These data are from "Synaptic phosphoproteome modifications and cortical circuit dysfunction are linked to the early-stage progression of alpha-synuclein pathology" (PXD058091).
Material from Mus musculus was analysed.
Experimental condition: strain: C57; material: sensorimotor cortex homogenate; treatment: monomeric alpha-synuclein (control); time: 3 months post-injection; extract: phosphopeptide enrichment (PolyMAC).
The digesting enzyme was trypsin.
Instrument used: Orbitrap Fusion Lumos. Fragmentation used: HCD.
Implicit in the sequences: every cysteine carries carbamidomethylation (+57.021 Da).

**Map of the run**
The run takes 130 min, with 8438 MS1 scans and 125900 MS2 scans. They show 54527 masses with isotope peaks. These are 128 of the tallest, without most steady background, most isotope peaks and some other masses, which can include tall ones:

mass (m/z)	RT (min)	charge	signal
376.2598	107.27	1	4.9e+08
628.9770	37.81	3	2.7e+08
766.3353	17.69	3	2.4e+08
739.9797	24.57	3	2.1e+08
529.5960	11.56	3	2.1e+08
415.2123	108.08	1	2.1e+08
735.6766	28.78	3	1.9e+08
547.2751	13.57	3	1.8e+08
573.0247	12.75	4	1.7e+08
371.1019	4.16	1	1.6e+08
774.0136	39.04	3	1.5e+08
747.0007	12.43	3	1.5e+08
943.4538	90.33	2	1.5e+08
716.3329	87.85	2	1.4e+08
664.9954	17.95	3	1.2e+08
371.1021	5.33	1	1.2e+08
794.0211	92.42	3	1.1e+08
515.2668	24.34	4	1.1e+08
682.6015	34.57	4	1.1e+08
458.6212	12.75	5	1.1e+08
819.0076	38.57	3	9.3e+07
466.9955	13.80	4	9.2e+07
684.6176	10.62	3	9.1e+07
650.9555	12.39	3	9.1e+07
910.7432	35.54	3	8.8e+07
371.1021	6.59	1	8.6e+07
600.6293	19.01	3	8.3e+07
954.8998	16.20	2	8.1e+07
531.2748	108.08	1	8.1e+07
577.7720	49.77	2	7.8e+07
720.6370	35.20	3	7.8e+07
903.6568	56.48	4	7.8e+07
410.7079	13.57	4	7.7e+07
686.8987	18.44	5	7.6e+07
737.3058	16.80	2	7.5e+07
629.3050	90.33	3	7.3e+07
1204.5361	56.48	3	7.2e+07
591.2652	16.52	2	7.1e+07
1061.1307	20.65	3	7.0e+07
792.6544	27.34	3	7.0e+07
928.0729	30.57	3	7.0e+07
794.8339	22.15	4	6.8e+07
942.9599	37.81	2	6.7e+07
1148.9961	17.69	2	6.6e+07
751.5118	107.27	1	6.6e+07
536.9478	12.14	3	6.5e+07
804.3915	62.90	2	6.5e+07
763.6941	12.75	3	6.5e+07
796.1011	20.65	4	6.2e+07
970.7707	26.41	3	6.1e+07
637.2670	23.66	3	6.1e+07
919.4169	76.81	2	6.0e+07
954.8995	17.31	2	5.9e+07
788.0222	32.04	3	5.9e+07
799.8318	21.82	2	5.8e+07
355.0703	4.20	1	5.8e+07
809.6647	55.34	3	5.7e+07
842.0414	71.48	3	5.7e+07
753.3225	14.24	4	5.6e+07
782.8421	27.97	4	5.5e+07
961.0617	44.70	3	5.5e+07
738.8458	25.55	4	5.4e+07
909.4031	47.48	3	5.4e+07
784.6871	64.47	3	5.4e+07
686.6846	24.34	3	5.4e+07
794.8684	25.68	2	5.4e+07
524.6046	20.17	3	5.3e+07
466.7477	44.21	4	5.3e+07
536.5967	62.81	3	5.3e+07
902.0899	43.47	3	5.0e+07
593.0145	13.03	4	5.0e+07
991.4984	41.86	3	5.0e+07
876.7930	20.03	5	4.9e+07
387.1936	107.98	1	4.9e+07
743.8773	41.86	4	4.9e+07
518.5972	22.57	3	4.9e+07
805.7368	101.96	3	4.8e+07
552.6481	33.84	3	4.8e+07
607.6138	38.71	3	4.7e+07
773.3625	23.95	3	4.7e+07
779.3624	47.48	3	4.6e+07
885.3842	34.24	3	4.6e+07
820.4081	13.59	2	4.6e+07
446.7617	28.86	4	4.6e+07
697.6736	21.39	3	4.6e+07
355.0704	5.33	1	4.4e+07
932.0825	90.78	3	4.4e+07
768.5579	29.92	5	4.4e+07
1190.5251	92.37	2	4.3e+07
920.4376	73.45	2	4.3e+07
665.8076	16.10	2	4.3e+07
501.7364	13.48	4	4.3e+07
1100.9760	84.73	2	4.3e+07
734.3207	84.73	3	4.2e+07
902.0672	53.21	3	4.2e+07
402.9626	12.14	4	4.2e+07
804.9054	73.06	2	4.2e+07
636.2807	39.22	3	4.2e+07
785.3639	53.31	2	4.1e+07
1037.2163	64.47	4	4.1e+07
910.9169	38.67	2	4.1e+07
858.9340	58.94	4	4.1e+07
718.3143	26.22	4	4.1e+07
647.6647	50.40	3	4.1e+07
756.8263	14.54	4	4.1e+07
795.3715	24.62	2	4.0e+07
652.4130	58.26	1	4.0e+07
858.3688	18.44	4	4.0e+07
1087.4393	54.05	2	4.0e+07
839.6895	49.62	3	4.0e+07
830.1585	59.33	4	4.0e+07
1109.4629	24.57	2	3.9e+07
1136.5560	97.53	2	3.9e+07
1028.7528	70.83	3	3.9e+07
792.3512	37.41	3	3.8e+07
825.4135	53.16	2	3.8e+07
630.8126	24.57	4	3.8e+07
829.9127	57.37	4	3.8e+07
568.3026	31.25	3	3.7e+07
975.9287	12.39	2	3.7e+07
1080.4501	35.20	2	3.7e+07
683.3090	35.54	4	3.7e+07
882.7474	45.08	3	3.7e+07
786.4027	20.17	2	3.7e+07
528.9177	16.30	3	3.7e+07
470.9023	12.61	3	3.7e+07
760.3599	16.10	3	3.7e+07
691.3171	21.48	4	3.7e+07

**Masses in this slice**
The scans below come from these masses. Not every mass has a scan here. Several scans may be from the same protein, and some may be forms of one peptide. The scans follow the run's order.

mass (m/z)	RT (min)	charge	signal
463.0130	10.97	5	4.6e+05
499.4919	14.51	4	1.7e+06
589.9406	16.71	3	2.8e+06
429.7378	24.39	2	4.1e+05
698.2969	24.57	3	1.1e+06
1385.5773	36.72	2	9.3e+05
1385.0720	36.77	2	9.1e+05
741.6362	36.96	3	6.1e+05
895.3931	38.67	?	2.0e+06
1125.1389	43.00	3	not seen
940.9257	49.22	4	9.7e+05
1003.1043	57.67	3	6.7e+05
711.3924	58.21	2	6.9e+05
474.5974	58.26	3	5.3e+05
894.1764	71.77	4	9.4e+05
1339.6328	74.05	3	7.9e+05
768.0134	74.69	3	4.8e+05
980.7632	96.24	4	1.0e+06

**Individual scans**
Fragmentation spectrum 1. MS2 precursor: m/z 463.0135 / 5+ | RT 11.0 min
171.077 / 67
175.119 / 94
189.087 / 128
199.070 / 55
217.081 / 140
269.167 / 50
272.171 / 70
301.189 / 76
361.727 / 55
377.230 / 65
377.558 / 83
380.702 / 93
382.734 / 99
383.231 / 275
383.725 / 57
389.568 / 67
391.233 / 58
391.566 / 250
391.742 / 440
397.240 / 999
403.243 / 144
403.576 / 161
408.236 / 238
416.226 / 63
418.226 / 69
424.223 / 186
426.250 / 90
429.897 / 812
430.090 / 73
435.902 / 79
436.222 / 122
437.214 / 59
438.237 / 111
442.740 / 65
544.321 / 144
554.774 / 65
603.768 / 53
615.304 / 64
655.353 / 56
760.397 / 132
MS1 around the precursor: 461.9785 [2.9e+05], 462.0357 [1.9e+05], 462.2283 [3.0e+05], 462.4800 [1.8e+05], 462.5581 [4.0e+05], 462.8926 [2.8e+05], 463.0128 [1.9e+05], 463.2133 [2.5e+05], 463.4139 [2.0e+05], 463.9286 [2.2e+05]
Fragment annotation:
mz,ion
301.189,y3+ +PGK
544.321,y5+ +SR
760.397,y7+ +SE
380.702,y7++
217.081,b2+ +SE
603.768,b11++
655.353,y6-H2O+
436.222,y8-H2O++
199.070,b2-H2O+
554.774,b11-H3PO4++
189.087,a2+
Proposed peptide: SESHRKS[+79.9663]LGSGESESESRPGK - 0.40; else SES[+79.9663]HRKSLGSGESESESRPGK - 0.20; else SESHRKSLGS[+79.9663]GESESESRPGK - 0.20; else S[+79.9663]ESHRKSLGSGESESESRPGK - 0.05

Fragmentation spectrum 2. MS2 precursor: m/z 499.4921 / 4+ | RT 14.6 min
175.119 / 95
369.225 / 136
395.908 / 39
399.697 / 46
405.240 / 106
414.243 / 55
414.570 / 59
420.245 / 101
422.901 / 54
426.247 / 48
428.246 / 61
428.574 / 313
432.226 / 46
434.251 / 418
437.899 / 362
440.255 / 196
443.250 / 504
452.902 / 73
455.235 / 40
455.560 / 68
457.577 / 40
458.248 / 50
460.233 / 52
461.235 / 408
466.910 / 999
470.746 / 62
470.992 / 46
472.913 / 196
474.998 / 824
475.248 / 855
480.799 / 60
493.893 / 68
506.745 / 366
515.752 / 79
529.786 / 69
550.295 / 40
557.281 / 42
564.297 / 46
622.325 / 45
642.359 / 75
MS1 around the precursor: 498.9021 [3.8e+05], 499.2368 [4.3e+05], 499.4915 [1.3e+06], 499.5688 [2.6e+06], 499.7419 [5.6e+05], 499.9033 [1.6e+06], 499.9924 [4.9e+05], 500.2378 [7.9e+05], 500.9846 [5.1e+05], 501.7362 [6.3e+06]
Fragment annotation:
mz,ion
175.119,y1+ +R
642.359,y5+
443.250,y7++ +SR
550.295,y9++ +VD
457.577,y11+++ +RD
399.697,b7-H3PO4++
506.745,b9-H3PO4++
474.998,parent-H3PO4++++
475.248,parent-H3PO4++++ 13C
Proposed peptide: ARTES[+79.9663]RDVDSRPEIQR - 0.60; else ART[+79.9663]ESRDVDSRPEIQR - 0.30

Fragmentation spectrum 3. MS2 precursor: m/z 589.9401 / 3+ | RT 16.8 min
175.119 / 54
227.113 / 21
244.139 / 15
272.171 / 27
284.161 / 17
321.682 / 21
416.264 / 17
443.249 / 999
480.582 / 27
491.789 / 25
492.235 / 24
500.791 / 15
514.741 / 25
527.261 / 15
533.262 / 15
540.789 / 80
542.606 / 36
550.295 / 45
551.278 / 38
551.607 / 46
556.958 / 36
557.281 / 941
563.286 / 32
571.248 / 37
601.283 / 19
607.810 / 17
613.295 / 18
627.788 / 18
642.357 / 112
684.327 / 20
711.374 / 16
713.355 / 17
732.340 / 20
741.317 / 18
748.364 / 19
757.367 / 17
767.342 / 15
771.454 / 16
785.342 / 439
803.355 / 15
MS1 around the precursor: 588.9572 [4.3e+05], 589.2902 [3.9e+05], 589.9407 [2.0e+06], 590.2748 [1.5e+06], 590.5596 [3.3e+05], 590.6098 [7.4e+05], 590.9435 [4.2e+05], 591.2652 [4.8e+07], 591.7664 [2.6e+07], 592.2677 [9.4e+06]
Fragment annotation:
mz,ion
175.119,y1+ +R
416.264,y3+ +IQ
642.357,y5+ +PE
321.682,y5++
443.249,y7++ +SR
550.295,y9++ +VD
607.810,y10++ +D
571.248,b5-H3PO4+
785.342,b7-H3PO4+
514.741,b9-H3PO4++
627.788,b11-H3PO4++
684.327,b12-H3PO4++
748.364,b13-H3PO4++
557.281,parent-H3PO4+++
244.139,internal SR
Proposed peptide: TES[+79.9663]RDVDSRPEIQR - 0.55; else T[+79.9663]ESRDVDSRPEIQR - 0.45

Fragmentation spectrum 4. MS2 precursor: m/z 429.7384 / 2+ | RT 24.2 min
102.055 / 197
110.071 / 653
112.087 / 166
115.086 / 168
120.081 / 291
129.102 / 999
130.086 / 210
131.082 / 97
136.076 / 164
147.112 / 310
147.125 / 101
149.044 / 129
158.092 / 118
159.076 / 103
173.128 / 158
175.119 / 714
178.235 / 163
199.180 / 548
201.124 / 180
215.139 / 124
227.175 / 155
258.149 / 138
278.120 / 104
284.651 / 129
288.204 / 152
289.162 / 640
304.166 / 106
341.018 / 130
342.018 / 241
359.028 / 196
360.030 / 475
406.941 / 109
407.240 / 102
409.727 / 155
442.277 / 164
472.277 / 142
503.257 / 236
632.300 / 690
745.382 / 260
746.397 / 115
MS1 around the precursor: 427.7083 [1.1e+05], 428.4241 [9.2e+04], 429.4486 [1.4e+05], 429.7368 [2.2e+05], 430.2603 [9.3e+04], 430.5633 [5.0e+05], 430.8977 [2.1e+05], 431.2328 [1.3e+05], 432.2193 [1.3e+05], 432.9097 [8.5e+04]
Fragment annotation:
mz,ion
175.119,y1+ +R
289.162,y2+ +N
503.257,y4+ +VD
632.300,y5+ +E
745.382,y6+ +L
227.175,b2+ +LL
158.092,y1-NH3+
199.180,a2+
102.055,imm(E)
112.087,imm(R-NH3)
Proposed peptide: LLEVDNR - 0.85

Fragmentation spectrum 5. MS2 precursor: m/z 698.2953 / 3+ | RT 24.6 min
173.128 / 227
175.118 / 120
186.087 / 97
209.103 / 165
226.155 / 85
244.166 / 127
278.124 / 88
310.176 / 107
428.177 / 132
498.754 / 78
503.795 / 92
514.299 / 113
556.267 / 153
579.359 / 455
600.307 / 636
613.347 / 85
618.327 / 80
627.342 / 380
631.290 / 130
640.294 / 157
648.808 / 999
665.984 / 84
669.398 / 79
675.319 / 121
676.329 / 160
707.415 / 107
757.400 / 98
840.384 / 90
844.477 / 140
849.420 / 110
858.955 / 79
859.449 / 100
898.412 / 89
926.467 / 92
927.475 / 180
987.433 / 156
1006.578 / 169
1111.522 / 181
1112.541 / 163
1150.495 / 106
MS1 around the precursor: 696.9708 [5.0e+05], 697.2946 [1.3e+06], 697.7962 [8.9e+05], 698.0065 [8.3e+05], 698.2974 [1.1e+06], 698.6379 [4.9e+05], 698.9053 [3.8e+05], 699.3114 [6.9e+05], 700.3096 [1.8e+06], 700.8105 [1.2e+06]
Fragment annotation:
mz,ion
175.118,y1+ +R
627.342,b7+
927.475,b10+ +KDG
600.307,y6-H3PO4+
498.754,b11-H3PO4++
Proposed peptide: GALANLSKDGS[+79.9663]GEDATSS[+79.9663]PR - 0.15; else GALANLSKDGS[+79.9663]GEDATS[+79.9663]SPR - 0.15; else GALANLSKDGS[+79.9663]GEDAT[+79.9663]SSPR - 0.10; else GALANLS[+79.9663]KDGSGEDATSS[+79.9663]PR - 0.05

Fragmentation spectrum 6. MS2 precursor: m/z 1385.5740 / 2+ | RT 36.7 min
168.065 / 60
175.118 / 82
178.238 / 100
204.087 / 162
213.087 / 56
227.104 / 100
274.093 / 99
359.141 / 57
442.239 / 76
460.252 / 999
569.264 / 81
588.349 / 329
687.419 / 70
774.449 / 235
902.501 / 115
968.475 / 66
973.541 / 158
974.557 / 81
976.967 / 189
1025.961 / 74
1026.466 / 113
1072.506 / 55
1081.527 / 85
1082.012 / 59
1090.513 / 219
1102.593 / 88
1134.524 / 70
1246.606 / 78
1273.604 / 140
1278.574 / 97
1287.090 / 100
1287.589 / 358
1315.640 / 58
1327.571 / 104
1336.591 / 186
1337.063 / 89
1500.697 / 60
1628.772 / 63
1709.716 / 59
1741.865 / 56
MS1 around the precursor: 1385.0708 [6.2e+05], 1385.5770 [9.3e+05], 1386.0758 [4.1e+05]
Fragment annotation:
mz,ion
175.118,y1+ +R
460.252,y4+ +PST
588.349,y5+ +K
687.419,y6+ +V
774.449,y7+ +S
902.501,y8+ +Q
973.541,y9+ +A
1102.593,y10+ +E
442.239,y4-H2O+
1315.640,y13-H3PO4+
1025.961,y19-H3PO4++
213.087,internal PD
227.104,internal PE
1026.466,y19-H3PO4++ 13C
Proposed peptide: GYSSPEPDIQDS[+79.9663]SGS[+79.9663]EAQSVKPSTR as its M+1 isotope - 0.15; else GYSS[+79.9663]PEPDIQDSSGS[+79.9663]EAQSVKPSTR as its M+1 isotope - 0.15; else GYSSPEPDIQDS[+79.9663]S[+79.9663]GSEAQSVKPSTR as its M+1 isotope - 0.10; else GYSSPEPDIQDSS[+79.9663]GS[+79.9663]EAQSVKPSTR as its M+1 isotope - 0.10

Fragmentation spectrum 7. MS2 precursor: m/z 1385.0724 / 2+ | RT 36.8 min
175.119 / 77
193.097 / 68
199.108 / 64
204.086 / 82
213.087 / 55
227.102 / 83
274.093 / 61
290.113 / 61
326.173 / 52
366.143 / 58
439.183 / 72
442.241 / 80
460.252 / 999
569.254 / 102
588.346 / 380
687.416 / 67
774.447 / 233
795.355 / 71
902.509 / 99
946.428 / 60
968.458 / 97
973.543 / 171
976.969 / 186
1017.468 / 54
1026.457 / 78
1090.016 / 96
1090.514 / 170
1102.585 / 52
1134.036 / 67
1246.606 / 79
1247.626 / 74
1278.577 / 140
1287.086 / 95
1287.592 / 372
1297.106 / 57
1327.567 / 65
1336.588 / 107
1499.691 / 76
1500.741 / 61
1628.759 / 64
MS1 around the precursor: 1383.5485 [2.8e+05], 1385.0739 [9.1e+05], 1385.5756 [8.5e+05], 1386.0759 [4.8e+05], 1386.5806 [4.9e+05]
Fragment annotation:
mz,ion
175.119,y1+ +R
460.252,y4+ +PST
588.346,y5+ +K
687.416,y6+ +V
774.447,y7+ +S
902.509,y8+ +Q
973.543,y9+ +A
1102.585,y10+ +E
442.241,y4-H2O+
290.113,b3-H2O+
193.097,a2+
199.108,internal PE-CO
213.087,internal PD
227.102,internal PE
326.173,internal PDI
439.183,internal PEPD
569.254,internal PDIQD
Proposed peptide: GYSSPEPDIQDS[+79.9663]SGS[+79.9663]EAQSVKPSTR - 0.25; else GYSSPEPDIQDSS[+79.9663]GS[+79.9663]EAQSVKPSTR - 0.15; else GYSSPEPDIQDS[+79.9663]S[+79.9663]GSEAQSVKPSTR - 0.15; else GYSS[+79.9663]PEPDIQDSSGS[+79.9663]EAQSVKPSTR - 0.05

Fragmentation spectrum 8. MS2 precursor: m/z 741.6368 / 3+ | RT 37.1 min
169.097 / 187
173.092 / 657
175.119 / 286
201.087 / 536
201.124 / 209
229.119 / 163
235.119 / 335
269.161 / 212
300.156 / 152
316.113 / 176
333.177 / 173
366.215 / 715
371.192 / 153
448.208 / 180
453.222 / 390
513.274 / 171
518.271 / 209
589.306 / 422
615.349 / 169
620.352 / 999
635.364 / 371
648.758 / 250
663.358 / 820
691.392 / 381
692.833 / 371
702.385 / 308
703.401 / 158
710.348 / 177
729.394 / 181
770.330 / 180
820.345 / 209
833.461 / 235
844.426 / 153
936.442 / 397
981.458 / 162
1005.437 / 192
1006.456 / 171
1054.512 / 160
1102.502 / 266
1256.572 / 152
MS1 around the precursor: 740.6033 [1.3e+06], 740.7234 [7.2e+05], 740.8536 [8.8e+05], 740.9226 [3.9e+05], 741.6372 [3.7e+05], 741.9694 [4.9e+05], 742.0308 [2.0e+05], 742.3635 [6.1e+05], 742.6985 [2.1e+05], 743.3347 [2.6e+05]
Fragment annotation:
mz,ion
269.161,y2+ +HL
366.215,y3+ +P
710.348,y7+
936.442,y9+ +PE
201.087,b2+ +AE
316.113,b3+ +D
820.345,y15-H2O++
173.092,a2+
Proposed peptide: AEDSYTSQHTS[+79.9663]PESEGAPHL - 0.60; else AEDSY[+79.9663]TSQHTSPESEGAPHL - 0.10; else AEDSYTSQHT[+79.9663]SPESEGAPHL - 0.05

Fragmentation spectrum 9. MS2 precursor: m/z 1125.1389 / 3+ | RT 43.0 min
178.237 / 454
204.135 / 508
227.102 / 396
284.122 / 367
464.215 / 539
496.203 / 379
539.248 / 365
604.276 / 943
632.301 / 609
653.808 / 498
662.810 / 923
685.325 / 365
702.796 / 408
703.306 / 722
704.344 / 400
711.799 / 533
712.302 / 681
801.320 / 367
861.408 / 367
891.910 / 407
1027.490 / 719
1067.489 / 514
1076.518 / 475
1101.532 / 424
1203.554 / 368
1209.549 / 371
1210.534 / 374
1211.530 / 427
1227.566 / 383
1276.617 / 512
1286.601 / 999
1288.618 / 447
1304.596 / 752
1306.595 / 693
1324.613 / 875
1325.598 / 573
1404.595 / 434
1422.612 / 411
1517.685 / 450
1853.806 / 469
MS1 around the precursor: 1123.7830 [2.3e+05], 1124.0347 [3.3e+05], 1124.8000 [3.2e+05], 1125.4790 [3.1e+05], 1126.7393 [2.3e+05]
Fragment annotation:
mz,ion
204.135,y2+ +GK
801.320,y7+
1422.612,y14+
711.799,y14++
632.301,b6+
1203.554,b13+
861.408,y9-H3PO4+
1227.566,y13-H3PO4+
1324.613,y14-H3PO4+
1404.595,y14-H2O+
662.810,y14-H3PO4++
702.796,y14-H2O++
1286.601,b14-H3PO4+
464.215,internal PPGPD
496.203,internal PDGPE
712.302,y14++ 13C
Proposed peptide: SSTEARPGTSTAGT[+79.9663]PDGPEAPPGPDASPDAS[+79.9663]FGK as its M+1 isotope - 0.35; else SSTEARPGTSTAGT[+79.9663]PDGPEAPPGPDAS[+79.9663]PDASFGK as its M+1 isotope - 0.10

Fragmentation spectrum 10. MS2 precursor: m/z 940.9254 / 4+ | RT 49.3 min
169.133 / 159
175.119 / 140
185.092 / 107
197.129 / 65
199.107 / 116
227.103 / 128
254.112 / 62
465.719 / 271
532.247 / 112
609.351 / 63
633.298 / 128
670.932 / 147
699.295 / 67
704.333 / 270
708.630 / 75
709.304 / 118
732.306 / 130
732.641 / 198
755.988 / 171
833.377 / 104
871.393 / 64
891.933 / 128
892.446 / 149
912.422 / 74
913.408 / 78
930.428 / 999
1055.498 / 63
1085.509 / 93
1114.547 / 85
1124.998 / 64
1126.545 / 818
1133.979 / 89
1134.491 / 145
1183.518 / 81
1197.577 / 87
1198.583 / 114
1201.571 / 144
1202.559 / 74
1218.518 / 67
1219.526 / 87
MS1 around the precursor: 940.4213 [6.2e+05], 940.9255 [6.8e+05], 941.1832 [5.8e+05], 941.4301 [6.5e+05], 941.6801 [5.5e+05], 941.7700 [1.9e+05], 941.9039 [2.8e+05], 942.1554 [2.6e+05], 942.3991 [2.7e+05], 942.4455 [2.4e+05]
Fragment annotation:
mz,ion
175.119,y1+ +R
532.247,y6+
633.298,y7+ +T
704.333,y8+ +A
833.377,y9+ +E
930.428,y10+ +P
465.719,y10++
1126.545,y12+ +PV
1197.577,y13+ +A
185.092,b2+ +SP
670.932,b19+++
708.630,b20+++ +L
732.306,b21+++ +A
755.988,b22+++ +A
1218.518,b24++ +VA
912.422,y10-H2O+
913.408,y10-NH3+
254.112,b3-H2O+
699.295,b8-H3PO4+
169.133,internal PV-CO
197.129,internal PV
199.107,internal PE-CO
227.103,internal PE
732.641,b21+++ 13C
1198.583,y13+ 13C
Proposed peptide: SPSSS[+79.9663]PSSSAPEPQHSEHNLAAVAQAPVPEATGGAGDR - 0.30; else SPS[+79.9663]SSPSSSAPEPQHSEHNLAAVAQAPVPEATGGAGDR - 0.10; else SPSSSPS[+79.9663]SSAPEPQHSEHNLAAVAQAPVPEATGGAGDR - 0.10; else SPSSSPSS[+79.9663]SAPEPQHSEHNLAAVAQAPVPEATGGAGDR - 0.10

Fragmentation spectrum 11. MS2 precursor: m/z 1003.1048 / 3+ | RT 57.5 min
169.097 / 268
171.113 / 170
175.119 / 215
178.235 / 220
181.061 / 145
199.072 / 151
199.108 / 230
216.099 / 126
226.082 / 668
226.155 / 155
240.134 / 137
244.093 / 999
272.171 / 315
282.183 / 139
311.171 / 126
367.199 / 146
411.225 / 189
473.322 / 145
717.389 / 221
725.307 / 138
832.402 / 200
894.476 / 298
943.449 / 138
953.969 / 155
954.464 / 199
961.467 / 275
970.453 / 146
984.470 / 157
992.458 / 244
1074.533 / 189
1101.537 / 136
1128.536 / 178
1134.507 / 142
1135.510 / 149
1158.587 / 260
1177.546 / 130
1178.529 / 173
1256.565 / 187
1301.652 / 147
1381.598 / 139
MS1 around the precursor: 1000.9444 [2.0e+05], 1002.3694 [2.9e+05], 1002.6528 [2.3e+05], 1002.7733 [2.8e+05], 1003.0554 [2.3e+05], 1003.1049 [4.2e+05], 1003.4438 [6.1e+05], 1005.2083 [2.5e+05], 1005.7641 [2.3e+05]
Fragment annotation:
mz,ion
175.119,y1+ +R
473.322,y4+ +VKA
717.389,y6+ +ED
832.402,y7+ +D
961.467,y8+ +E
1074.533,y9+ +I
244.093,b2+ +EN
943.449,y8-H2O+
1177.546,y21-H2O++
226.082,b2-H2O+
216.099,a2+
282.183,internal PAL
411.225,internal PALE
Proposed peptide: ENIPT[+79.9663]PALESTES[+79.9663]SNTTIEDEDVKAR as its M+1 isotope - 0.15; else ENIPT[+79.9663]PALESTESS[+79.9663]NTTIEDEDVKAR as its M+1 isotope - 0.15; else ENIPT[+79.9663]PALES[+79.9663]TESSNTTIEDEDVKAR as its M+1 isotope - 0.10; else ENIPT[+79.9663]PALEST[+79.9663]ESSNTTIEDEDVKAR as its M+1 isotope - 0.10

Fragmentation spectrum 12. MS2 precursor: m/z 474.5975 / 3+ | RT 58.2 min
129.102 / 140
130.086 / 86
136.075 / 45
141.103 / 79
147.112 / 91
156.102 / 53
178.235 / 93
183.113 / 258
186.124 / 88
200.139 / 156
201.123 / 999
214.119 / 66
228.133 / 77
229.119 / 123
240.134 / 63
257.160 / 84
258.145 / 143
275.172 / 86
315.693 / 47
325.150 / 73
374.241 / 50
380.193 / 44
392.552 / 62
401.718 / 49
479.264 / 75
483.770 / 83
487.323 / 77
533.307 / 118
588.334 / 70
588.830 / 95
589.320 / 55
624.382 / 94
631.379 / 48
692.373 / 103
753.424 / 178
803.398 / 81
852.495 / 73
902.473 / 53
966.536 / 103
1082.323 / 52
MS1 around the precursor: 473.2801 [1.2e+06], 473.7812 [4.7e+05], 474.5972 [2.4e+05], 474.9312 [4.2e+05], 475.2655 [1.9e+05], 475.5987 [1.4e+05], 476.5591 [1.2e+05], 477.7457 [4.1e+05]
Fragment annotation:
mz,ion
147.112,y1+ +K
275.172,y2+ +Q
374.241,y3+ +V
487.323,y4+ +L
624.382,y5+ +H
753.424,y6+ +E
852.495,y7+ +V
966.536,y8+ +N
483.770,y8++
533.307,y9++ +V
229.119,b2+ +DL
129.102,y1-H2O+
130.086,y1-NH3+
257.160,y2-H2O+
258.145,y2-NH3+
588.334,y10-H2O++
201.123,a2+
186.124,internal VN-CO
200.139,internal QV-CO
214.119,internal VN
228.133,internal QV
380.193,internal EHL
479.264,internal VEHL
Proposed peptide: DLQVNVEHLVQK - 0.99

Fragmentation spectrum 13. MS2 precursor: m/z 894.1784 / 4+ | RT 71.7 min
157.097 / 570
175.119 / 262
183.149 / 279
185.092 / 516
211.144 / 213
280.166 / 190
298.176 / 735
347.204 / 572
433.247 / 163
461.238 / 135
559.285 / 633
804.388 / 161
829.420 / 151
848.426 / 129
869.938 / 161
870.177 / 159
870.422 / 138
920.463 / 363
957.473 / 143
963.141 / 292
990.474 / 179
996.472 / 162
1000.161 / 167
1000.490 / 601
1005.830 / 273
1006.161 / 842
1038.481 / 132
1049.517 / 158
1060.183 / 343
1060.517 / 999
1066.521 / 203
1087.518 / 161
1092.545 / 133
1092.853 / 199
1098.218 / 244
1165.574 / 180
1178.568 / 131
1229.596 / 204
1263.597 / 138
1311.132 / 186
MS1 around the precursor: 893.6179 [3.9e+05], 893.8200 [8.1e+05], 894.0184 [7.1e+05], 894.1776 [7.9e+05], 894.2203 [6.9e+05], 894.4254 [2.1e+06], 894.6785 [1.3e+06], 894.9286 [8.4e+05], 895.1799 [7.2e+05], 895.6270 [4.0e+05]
Fragment annotation:
mz,ion
175.119,y1+ +R
347.204,y3+ +TA
559.285,y5+ +PD
1038.481,y28+++
1092.853,y29+++ +Y
185.092,b2+ +SP
298.176,b3+ +L
461.238,b4+ +Y
1263.597,y13-H3PO4+
280.166,b3-H2O+
1087.518,b9-NH3+
157.097,a2+
433.247,a4+
Proposed peptide: SPLYQECLLAEAEGRPLREPGSSHLGS[+79.9663]PDTAR - 0.50; else SPLYQECLLAEAEGRPLREPGSS[+79.9663]HLGSPDTAR - 0.05

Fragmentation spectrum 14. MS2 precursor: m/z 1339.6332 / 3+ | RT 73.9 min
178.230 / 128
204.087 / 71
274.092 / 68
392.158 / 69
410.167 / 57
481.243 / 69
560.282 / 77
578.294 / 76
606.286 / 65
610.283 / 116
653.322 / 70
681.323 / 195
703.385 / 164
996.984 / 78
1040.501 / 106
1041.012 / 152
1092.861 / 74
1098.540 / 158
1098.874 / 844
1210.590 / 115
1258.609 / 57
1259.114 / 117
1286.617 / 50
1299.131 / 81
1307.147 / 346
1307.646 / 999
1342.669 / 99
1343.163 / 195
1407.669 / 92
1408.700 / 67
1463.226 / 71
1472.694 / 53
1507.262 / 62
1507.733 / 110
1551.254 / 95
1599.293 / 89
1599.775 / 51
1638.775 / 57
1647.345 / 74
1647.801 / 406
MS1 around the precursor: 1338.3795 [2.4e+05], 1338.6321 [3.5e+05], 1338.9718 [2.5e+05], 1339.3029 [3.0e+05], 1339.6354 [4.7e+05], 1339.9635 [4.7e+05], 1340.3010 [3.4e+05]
Fragment annotation:
mz,ion
703.385,y6+
996.984,y19++
1040.501,y20++ +S
1258.609,y24++
1307.147,y25++ +P
1342.669,y26++ +A
1638.775,y32-NH3++
1041.012,y20++ 13C
1259.114,y24++ 13C
1307.646,y25++ 13C
1343.163,y26++ 13C
Proposed peptide: EQTS[+79.9663]PVPPSAQEAPPPLESPRPPGPPATSGCDLAGTWR as its M+2 isotope - 0.40; else EQTSPVPPS[+79.9663]AQEAPPPLESPRPPGPPATSGCDLAGTWR as its M+2 isotope - 0.10; else EQT[+79.9663]SPVPPSAQEAPPPLESPRPPGPPATSGCDLAGTWR as its M+2 isotope - 0.05

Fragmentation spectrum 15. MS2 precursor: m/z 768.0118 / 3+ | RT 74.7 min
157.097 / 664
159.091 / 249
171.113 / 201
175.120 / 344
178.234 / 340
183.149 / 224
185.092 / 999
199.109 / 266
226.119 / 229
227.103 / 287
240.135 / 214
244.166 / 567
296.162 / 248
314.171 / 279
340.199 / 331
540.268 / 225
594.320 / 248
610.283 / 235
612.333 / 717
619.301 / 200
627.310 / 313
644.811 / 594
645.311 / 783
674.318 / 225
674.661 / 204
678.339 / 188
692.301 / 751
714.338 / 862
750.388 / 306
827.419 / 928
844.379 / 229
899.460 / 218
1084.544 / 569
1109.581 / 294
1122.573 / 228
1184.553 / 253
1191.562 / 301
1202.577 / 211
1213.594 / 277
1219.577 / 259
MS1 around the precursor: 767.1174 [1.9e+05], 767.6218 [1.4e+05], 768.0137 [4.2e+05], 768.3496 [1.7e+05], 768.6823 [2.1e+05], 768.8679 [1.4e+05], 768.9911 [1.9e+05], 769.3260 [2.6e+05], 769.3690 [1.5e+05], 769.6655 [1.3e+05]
Fragment annotation:
mz,ion
244.166,y2+ +PK
692.301,y6+
1219.577,y11+
610.283,y11++
185.092,b2+ +SP
594.320,y6-H3PO4+
157.097,a2+
340.199,internal PNK
159.091,imm(W)
Proposed peptide: SPS[+79.9663]PTFSWLPNKTSPPSS[+79.9663]PK - 0.15; else SPS[+79.9663]PTFSWLPNKTS[+79.9663]PPSSPK - 0.10; else SPSPTFS[+79.9663]WLPNKTSPPSS[+79.9663]PK - 0.05; else SPSPT[+79.9663]FSWLPNKTSPPSS[+79.9663]PK - 0.05

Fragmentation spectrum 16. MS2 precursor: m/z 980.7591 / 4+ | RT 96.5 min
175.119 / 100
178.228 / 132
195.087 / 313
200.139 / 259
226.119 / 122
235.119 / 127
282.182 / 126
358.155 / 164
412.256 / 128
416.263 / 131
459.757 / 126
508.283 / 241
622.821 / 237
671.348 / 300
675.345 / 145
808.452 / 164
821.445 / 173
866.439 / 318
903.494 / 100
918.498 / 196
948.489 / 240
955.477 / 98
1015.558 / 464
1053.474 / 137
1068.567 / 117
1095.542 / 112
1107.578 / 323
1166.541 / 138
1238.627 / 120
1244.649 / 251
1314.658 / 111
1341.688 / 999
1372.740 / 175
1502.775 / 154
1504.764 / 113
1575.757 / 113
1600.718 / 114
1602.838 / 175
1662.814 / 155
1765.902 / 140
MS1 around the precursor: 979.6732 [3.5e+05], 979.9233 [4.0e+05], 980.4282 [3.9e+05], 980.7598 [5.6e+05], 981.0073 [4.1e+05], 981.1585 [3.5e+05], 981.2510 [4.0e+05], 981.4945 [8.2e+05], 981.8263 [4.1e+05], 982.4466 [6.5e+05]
Fragment annotation:
mz,ion
412.256,y4+
821.445,y8+
918.498,y9+ +P
459.757,y9++
1015.558,y10+ +P
508.283,y10++
200.139,y2-H2O+
Proposed peptide: TASLPAIPNPFPELTGAAPGS[+79.9663]PPSVAPSSLPPPPSQPPAK - 0.25; else TAS[+79.9663]LPAIPNPFPELTGAAPGSPPSVAPSSLPPPPSQPPAK - 0.10; else TASLPAIPNPFPELTGAAPGSPPSVAPSS[+79.9663]LPPPPSQPPAK - 0.05

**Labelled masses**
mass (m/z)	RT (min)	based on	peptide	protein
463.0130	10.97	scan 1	SESHRKS[+79.9663]LGSGESESESRPGK (site uncertain)	Rgs14
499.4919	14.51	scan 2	ARTES[+79.9663]RDVDSRPEIQR (site uncertain)	Cmtm4
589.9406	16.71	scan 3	TES[+79.9663]RDVDSRPEIQR (site uncertain)	Cmtm4
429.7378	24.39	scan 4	LLEVDNR	Mtco2
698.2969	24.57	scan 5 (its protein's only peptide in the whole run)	GALANLSKDGS[+79.9663]GEDATSS[+79.9663]PR (only a guess)	Brf1, if the peptide is right (rests on one peptide)
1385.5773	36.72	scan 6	GYSSPEPDIQDS[+79.9663]SGS[+79.9663]EAQSVKPSTR as its M+1 isotope (only a guess)	Osbpl8, if the peptide is right
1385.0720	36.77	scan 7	GYSSPEPDIQDS[+79.9663]SGS[+79.9663]EAQSVKPSTR (only a guess)	Osbpl8, if the peptide is right
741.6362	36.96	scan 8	AEDSYTSQHTS[+79.9663]PESEGAPHL (uncertain)	Eps8l2, if the peptide is right
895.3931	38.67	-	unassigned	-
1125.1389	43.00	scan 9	SSTEARPGTSTAGT[+79.9663]PDGPEAPPGPDASPDAS[+79.9663]FGK as its M+1 isotope (only a guess)	Pitpnm1, if the peptide is right
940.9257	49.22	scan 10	SPSSS[+79.9663]PSSSAPEPQHSEHNLAAVAQAPVPEATGGAGDR (only a guess)	Ripor1, if the peptide is right
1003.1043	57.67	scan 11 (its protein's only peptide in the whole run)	ENIPT[+79.9663]PALESTES[+79.9663]SNTTIEDEDVKAR as its M+1 isotope (only a guess)	Camk2d, if the peptide is right (rests on one peptide)
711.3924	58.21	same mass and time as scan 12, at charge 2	DLQVNVEHLVQK	Pfkm
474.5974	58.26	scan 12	DLQVNVEHLVQK	Pfkm
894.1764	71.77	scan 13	SPLYQECLLAEAEGRPLREPGSSHLGS[+79.9663]PDTAR (uncertain)	Rgs14, if the peptide is right
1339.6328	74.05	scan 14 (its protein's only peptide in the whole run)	EQTS[+79.9663]PVPPSAQEAPPPLESPRPPGPPATSGCDLAGTWR as its M+2 isotope (only a guess)	Dclk2, if the peptide is right (rests on one peptide)
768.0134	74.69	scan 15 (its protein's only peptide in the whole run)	SPS[+79.9663]PTFSWLPNKTSPPSS[+79.9663]PK (only a guess)	Pcyt1b, if the peptide is right (rests on one peptide)
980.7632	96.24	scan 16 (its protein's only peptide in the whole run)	TASLPAIPNPFPELTGAAPGS[+79.9663]PPSVAPSSLPPPPSQPPAK (only a guess)	Grb10, if the peptide is right (rests on one peptide)

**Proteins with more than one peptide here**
- Scans 2 and 3: 2 peptides of CKLF-like MARVEL transmembrane domain-containing protein 4 (Cmtm4, Q8CJ61). These scans cover residues 190-205 of its 208 residues.